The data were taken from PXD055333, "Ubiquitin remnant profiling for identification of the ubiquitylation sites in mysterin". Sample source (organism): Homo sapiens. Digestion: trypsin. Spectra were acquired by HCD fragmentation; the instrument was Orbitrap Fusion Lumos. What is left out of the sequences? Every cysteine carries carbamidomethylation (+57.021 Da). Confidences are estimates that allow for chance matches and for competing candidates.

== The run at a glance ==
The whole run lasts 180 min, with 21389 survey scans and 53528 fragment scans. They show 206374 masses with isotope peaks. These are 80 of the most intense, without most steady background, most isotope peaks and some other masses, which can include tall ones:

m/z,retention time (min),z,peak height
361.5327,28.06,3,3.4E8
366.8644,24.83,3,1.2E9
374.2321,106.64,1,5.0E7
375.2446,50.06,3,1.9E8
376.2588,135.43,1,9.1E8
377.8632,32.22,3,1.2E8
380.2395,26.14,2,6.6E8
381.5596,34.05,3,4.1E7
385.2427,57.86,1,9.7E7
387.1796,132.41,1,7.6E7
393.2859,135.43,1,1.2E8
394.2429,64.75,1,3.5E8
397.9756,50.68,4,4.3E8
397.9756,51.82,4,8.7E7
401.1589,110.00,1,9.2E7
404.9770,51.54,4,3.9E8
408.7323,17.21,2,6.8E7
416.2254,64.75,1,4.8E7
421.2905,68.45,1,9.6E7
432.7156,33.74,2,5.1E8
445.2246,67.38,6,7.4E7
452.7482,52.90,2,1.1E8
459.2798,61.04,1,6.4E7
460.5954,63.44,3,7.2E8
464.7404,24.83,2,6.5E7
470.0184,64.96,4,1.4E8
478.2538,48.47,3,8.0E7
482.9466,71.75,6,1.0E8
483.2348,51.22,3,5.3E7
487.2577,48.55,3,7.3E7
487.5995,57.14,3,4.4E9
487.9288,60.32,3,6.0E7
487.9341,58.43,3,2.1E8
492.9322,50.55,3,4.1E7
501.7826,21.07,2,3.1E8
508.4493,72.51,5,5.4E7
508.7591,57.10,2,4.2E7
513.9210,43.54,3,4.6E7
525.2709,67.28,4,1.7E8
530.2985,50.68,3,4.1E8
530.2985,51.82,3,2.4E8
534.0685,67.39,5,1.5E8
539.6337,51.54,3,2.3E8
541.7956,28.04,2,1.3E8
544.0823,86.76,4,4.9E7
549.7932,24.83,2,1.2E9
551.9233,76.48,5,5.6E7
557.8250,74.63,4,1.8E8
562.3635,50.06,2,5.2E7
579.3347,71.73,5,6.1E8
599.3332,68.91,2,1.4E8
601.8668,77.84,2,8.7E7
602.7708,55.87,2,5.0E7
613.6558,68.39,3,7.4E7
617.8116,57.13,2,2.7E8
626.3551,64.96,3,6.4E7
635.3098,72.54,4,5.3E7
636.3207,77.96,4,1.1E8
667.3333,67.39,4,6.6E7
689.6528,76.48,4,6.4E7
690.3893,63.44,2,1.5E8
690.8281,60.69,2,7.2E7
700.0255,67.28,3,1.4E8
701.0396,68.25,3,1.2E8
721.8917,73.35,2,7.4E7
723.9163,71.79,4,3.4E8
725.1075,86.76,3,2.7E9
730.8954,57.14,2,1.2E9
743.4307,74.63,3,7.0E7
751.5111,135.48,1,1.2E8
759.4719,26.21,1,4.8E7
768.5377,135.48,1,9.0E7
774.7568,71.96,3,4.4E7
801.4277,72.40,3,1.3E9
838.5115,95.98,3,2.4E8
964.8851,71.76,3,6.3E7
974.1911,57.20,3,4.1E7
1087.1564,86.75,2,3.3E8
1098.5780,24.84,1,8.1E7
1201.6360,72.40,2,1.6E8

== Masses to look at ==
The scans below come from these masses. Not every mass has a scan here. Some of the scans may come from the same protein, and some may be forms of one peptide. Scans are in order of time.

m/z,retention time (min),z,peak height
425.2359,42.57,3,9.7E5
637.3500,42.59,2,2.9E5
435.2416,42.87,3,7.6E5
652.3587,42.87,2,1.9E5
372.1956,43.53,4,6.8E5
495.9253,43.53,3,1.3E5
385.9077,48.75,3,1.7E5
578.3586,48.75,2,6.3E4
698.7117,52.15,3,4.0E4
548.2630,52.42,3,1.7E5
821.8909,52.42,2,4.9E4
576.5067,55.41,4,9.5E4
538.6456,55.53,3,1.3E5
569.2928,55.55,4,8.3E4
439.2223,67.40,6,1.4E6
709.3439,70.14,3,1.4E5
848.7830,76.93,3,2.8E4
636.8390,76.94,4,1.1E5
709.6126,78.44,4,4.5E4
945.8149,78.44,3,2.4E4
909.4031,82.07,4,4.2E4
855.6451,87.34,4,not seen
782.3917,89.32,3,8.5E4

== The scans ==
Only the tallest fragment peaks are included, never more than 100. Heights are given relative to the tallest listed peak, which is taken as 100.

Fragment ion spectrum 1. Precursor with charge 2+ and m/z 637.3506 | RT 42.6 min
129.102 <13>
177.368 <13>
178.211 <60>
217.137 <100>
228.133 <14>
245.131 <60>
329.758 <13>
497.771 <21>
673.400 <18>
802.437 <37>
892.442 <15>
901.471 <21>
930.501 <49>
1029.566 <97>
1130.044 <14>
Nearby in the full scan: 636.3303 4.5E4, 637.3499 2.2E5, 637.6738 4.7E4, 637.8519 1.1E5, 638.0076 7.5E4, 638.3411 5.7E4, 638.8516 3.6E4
Marked peaks:
* 129.102 = y(1)-H2O+
* 217.137 = a(2)+
* 228.133 = VQ internal
* 245.131 = b(2)+
* 673.400 = y(5)+
* 802.437 = y(6)+
* 930.501 = y(7)+
* 1029.566 = y(8)+
Hits:
1. MIVQENK(gg)GLK, probability 0.85

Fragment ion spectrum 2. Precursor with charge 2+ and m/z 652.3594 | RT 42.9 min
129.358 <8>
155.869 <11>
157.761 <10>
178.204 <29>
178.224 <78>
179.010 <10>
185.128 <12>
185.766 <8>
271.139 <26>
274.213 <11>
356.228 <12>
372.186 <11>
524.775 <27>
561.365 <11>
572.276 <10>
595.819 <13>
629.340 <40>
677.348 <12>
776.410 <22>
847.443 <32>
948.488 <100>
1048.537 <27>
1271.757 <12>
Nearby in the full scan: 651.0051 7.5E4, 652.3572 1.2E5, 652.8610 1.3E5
Marked peaks:
* 356.228 = b(2)+
* 595.819 = y(9)++
* 629.340 = y(5)+
* 776.410 = y(6)+
* 847.443 = y(7)+
* 948.488 = y(8)+
Hits:
1. LK(gg)TAFPQQTR, probability 0.99

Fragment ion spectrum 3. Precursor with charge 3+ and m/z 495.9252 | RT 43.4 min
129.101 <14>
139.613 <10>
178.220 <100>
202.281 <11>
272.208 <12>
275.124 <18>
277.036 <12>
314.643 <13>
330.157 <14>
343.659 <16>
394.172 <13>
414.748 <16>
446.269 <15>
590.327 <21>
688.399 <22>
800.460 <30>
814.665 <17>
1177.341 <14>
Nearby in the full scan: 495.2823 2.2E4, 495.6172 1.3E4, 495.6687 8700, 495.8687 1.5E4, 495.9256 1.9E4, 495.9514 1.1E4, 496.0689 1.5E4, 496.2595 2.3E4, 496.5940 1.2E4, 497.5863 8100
Marked peaks:
* 129.101 = y(1)-H2O+
* 275.124 = b(2)+
* 343.659 = b(5)++
* 394.172 = b(3)-H2O+
* 590.327 = y(6)+
* 800.460 = y(8)+
Hits:
1. HHHHHPLPAAGFK, probability 0.90

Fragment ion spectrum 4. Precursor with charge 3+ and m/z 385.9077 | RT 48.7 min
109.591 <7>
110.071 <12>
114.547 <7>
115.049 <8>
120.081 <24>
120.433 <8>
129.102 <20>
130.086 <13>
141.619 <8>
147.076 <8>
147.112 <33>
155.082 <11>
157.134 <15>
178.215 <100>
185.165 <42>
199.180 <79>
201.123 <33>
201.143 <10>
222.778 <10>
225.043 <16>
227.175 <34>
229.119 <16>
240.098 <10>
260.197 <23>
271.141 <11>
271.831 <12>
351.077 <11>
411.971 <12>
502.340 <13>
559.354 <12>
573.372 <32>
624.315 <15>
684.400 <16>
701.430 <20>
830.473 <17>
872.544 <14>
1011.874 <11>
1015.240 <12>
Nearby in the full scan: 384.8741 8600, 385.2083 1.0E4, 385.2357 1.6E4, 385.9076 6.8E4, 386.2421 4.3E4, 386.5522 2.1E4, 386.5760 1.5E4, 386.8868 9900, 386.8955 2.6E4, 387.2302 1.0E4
Marked peaks:
* 129.102 = y(1)-H2O+
* 130.086 = y(1)-NH3+
* 147.112 = y(1)+
* 199.180 = a(2)+
* 227.175 = b(2)+
* 260.197 = y(2)+
* 502.340 = y(3)+
* 573.372 = y(4)+
* 684.400 = y(5)-NH3+
* 701.430 = y(5)+
* 830.473 = y(6)+
Hits:
1. LLVEQAK(gg)LK, probability 0.99

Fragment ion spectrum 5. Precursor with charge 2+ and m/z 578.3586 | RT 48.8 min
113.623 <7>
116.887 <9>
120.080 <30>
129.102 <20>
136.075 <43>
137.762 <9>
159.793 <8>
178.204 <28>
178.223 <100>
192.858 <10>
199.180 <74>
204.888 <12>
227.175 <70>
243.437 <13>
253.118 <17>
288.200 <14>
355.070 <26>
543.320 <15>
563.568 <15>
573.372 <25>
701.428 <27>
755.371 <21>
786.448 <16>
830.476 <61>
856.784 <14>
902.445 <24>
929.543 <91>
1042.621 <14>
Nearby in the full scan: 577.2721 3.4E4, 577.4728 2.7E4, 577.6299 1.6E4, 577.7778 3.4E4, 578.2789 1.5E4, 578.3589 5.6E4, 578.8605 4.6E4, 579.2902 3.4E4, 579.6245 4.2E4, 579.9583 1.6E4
The same neutral mass as scan 4, at another charge and at about the same time. Shared peaks include scan 4's b(2)+, y(4)+, y(5)+ and y(6)+.
Marked peaks:
* 129.102 = y(1)-H2O+
* 199.180 = a(2)+
* 227.175 = b(2)+
* 573.372 = y(4)+
* 701.428 = y(5)+
* 830.476 = y(6)+
* 929.543 = y(7)+
* 1042.621 = y(8)+
Hits:
1. LLVEQAK(gg)LK, probability 0.95

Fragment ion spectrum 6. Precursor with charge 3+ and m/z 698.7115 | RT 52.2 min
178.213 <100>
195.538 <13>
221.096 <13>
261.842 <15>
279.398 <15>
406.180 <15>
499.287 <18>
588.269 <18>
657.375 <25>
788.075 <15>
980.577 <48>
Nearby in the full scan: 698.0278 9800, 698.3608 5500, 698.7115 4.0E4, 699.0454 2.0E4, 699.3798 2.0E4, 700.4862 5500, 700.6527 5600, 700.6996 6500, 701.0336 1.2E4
Marked peaks:
* 499.287 = y(5)+
* 980.577 = y(10)+
Hits:
1. GQVK(gg)PSTSSQPILSAPGPTK, probability 0.60

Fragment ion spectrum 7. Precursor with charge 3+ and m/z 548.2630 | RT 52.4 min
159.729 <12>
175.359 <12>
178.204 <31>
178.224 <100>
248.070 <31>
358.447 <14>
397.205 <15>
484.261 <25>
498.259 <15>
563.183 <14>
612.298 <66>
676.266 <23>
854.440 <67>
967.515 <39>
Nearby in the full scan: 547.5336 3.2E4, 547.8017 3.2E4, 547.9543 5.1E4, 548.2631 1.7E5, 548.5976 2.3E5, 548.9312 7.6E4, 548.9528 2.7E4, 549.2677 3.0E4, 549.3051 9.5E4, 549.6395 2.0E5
Marked peaks:
* 248.070 = b(2)+
* 397.205 = y(3)+
* 484.261 = y(7)++
* 498.259 = y(4)+
* 563.183 = b(5)+
* 612.298 = y(5)+
* 676.266 = b(6)+
* 854.440 = y(6)+
* 967.515 = y(7)+
Hits:
1. SCEADILK(gg)NTSYK, probability 0.99

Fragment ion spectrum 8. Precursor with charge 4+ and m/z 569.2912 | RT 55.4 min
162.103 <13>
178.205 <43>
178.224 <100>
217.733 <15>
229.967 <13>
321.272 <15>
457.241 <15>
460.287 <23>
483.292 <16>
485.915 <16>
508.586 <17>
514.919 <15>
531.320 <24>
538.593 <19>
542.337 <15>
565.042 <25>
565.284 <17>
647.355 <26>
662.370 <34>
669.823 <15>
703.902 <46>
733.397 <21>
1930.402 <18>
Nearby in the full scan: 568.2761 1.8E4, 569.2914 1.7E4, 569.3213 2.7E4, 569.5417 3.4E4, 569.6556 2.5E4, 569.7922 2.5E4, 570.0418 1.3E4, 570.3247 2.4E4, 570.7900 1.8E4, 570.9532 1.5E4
Marked peaks:
* 460.287 = y(4)+
* 531.320 = y(5)+
* 565.042 = parent-NH3++++
* 662.370 = y(6)+
* 733.397 = y(7)+
Hits:
1. DSGHLVHK(gg)DTLHSAMAVVSR, probability 0.60

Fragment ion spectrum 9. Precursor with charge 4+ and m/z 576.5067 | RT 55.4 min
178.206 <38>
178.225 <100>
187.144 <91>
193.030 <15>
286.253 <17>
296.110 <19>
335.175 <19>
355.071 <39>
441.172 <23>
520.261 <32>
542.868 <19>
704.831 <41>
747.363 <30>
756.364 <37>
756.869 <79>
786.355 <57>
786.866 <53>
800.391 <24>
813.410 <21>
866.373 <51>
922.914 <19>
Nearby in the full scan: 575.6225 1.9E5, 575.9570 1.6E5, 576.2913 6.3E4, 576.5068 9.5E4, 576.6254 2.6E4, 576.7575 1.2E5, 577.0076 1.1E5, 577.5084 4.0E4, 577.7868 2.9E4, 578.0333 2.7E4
Marked peaks:
* 441.172 = b(5)-H2O+
* 704.831 = y(10)++
* 786.355 = y(11)++
* 866.373 = y(12)++
* 922.914 = y(13)++
Hits:
1. NADGTICYDSTHYK(gg)ETWK, probability 0.50
2. NADGTICYDSTHYKETWK(gg), probability 0.10
The doubt is over which residue is modified.

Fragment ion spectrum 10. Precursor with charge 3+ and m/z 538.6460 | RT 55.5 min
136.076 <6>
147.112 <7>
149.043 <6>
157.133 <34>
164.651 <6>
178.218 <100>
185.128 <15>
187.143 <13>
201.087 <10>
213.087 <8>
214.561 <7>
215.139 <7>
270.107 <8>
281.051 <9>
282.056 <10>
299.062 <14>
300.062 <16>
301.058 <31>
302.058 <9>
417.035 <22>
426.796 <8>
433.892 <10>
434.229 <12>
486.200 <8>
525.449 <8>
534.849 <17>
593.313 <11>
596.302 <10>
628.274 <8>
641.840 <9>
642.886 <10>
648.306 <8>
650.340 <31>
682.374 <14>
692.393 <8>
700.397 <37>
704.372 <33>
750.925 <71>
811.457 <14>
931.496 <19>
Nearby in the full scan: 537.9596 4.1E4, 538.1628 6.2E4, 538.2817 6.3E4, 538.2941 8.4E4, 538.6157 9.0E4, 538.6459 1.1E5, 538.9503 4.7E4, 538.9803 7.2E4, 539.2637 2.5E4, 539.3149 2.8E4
Marked peaks:
* 147.112 = y(1)+
* 187.143 = a(2)+
* 215.139 = b(2)+
* 534.849 = y(8)++
* 642.886 = y(10)++
* 700.397 = y(11)++
* 750.925 = y(12)++
Hits:
1. ITDTDIRPK(gg)ISLK, probability 0.45
2. ITDTDIRPKISLK(gg), probability 0.45
The doubt is over which residue is modified.

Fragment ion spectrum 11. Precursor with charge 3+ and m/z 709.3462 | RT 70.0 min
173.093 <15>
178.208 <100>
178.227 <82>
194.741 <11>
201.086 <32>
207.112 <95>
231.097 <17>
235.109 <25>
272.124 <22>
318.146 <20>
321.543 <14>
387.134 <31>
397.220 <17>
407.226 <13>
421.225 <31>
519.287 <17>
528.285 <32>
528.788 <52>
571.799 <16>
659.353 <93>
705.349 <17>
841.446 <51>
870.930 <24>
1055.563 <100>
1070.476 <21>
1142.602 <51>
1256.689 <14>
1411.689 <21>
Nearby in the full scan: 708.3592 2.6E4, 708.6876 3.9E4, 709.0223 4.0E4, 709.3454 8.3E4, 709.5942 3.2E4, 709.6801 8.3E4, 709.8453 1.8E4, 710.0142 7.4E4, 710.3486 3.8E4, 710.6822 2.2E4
Marked peaks:
* 207.112 = a(2)+
* 231.097 = TE internal
* 235.109 = b(2)+
* 318.146 = b(3)-H2O+
* 397.220 = PGK(gg) internal
* 519.287 = y(8)-H2O++
* 528.285 = y(8)++
* 571.799 = y(9)++
* 659.353 = y(5)+
* 1055.563 = y(8)+
* 1142.602 = y(9)+
Hits:
1. SFTETMSSLSPGK(gg)PWQTK, probability 0.60

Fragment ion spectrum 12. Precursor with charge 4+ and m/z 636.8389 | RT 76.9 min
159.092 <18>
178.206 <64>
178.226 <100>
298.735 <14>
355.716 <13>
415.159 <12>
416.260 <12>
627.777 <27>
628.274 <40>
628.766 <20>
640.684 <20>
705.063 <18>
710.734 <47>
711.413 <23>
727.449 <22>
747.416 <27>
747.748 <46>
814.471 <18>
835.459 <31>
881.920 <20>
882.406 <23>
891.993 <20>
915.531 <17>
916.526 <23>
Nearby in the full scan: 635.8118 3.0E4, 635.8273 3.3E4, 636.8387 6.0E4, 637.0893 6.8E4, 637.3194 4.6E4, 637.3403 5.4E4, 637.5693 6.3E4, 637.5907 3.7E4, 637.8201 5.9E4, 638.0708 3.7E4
Marked peaks:
* 355.716 = y(6)-NH3++
* 415.159 = b(4)+
* 416.260 = y(3)+
* 640.684 = y(15)+++
* 710.734 = y(17)+++
* 727.449 = y(6)+
* 814.471 = y(7)+
* 835.459 = y(13)++
* 891.993 = y(14)++
* 915.531 = y(8)+
Hits:
1. GDNQPLHIFDK(gg)LHTSPLTQIR, probability 0.90

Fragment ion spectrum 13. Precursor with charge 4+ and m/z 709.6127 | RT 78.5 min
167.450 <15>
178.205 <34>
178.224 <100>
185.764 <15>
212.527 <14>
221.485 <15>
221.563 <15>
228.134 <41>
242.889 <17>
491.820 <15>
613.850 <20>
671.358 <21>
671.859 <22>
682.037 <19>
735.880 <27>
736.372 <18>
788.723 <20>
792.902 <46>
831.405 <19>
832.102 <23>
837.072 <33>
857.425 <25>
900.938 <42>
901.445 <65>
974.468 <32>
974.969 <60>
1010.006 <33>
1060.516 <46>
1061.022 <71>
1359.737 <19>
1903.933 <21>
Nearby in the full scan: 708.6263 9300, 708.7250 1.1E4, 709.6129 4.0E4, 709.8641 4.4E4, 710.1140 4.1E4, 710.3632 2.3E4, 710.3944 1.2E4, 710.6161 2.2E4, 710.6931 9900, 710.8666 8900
Marked peaks:
* 228.134 = b(2)+
* 613.850 = y(11)++
* 671.358 = y(12)++
* 671.859 = y(12)++ isotope
* 735.880 = y(13)++
* 792.902 = y(14)++
* 837.072 = y(21)+++
* 857.425 = y(15)++
* 900.938 = y(16)++
* 901.445 = y(16)++ isotope
* 974.468 = y(17)++
* 974.969 = y(17)++ isotope
* 1010.006 = y(18)++
* 1060.516 = y(19)++
* 1061.022 = y(19)++ isotope
Hits:
1. INVFK(gg)TAFSENEDDESRPAVALIR, probability 0.99

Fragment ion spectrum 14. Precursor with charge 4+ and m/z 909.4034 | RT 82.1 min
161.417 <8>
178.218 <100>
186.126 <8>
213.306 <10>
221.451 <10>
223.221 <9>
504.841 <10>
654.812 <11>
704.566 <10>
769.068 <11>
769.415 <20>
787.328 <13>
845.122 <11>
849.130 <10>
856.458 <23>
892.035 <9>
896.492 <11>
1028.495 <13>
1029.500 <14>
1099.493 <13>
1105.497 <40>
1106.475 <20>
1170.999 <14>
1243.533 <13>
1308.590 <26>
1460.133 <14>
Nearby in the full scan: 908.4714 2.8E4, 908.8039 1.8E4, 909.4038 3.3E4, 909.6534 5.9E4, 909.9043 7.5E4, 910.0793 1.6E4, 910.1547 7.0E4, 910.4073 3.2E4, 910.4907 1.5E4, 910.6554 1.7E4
Marked peaks: none made
Hits: no reliable match

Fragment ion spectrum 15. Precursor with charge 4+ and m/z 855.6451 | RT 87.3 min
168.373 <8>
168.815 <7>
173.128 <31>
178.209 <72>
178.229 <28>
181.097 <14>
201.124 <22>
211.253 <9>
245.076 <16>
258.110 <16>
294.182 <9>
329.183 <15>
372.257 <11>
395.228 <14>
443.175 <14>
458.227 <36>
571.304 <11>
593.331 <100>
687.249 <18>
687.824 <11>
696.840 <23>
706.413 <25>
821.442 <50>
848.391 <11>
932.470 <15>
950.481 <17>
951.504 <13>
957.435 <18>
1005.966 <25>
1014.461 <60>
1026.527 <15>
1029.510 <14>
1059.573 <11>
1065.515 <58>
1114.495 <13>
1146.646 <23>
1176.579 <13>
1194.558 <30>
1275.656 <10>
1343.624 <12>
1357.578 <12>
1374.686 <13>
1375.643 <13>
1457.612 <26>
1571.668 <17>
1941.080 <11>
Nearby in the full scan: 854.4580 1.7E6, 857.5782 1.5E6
Marked peaks:
* 173.128 = a(2)+
* 201.124 = b(2)+
* 245.076 = ED internal
* 258.110 = QE internal
* 294.182 = y(2)+
* 329.183 = b(3)+
* 395.228 = y(3)+
* 443.175 = DPTE internal
* 458.227 = b(4)+
* 571.304 = b(5)+
* 593.331 = y(5)+
* 687.249 = PTEDED internal
* 687.824 = y(12)-H2O++
* 696.840 = y(12)++
* 706.413 = y(6)+
* 821.442 = y(7)+
* 932.470 = y(8)-H2O+
* 950.481 = y(8)+
* 1014.461 = b(16)++
* 1065.515 = y(9)+
* 1194.558 = y(10)+
* 1357.578 = b(22)++
* 1375.643 = y(12)-NH3+
Hits:
1. SLQEIGDK(gg)NDHWFDIDPTEDEDLPTTFK, probability 0.90

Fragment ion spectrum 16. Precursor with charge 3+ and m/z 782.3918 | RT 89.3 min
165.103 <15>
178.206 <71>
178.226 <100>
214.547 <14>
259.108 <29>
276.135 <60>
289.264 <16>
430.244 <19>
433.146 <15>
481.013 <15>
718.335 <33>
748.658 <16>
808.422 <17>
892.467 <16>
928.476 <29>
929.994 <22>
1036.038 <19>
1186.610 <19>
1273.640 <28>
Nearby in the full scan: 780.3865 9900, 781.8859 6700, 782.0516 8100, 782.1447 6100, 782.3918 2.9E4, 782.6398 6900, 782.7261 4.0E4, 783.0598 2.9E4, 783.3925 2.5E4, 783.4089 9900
Marked peaks:
* 259.108 = b(2)-NH3+
* 276.135 = b(2)+
* 430.244 = y(3)+
* 718.335 = y(6)+
* 928.476 = y(16)++
* 1273.640 = y(10)+
Hits:
1. FQVDPSGEIVELAK(gg)GACPWK, probability 0.90

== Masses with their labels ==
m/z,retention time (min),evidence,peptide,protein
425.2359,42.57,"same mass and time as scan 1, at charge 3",MIVQENK(gg)GLK,ARMC6
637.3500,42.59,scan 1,MIVQENK(gg)GLK,ARMC6
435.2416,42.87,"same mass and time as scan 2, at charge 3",LK(gg)TAFPQQTR,DZIP3
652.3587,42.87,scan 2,LK(gg)TAFPQQTR,DZIP3
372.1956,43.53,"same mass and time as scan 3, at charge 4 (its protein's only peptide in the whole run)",HHHHHPLPAAGFK,MEPCE (rests on one peptide)
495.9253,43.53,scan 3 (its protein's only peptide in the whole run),HHHHHPLPAAGFK,MEPCE (rests on one peptide)
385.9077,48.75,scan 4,LLVEQAK(gg)LK,BIRC6
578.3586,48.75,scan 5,LLVEQAK(gg)LK,BIRC6
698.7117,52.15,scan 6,GQVK(gg)PSTSSQPILSAPGPTK (uncertain),"HECTD1, if the peptide is right"
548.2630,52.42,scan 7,SCEADILK(gg)NTSYK,DZIP3
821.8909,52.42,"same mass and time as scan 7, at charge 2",SCEADILK(gg)NTSYK,DZIP3
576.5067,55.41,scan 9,NADGTICYDSTHYK(gg)ETWK (uncertain),"AKR1A1, if the peptide is right"
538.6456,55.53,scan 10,ITDTDIRPK(gg)ISLK (site uncertain),DZIP3
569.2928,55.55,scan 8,DSGHLVHK(gg)DTLHSAMAVVSR (uncertain),"HECTD1, if the peptide is right"
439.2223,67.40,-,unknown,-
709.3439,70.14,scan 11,SFTETMSSLSPGK(gg)PWQTK (uncertain),"MYG1, if the peptide is right"
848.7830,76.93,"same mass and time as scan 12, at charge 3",GDNQPLHIFDK(gg)LHTSPLTQIR,PPWD1
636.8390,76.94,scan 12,GDNQPLHIFDK(gg)LHTSPLTQIR,PPWD1
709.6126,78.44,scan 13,INVFK(gg)TAFSENEDDESRPAVALIR,HECTD1
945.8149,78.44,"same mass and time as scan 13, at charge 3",INVFK(gg)TAFSENEDDESRPAVALIR,HECTD1
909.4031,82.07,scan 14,unknown,-
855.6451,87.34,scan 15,SLQEIGDK(gg)NDHWFDIDPTEDEDLPTTFK,DZIP3
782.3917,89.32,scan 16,FQVDPSGEIVELAK(gg)GACPWK,MYG1

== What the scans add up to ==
- Scans 2, 7, 10 and 15: 4 peptides of E3 ubiquitin-protein ligase DZIP3 (DZIP3, Q86Y13). These scans cover residues 205-232, 260-272, 364-376 and 1041-1050 of its 1208 residues.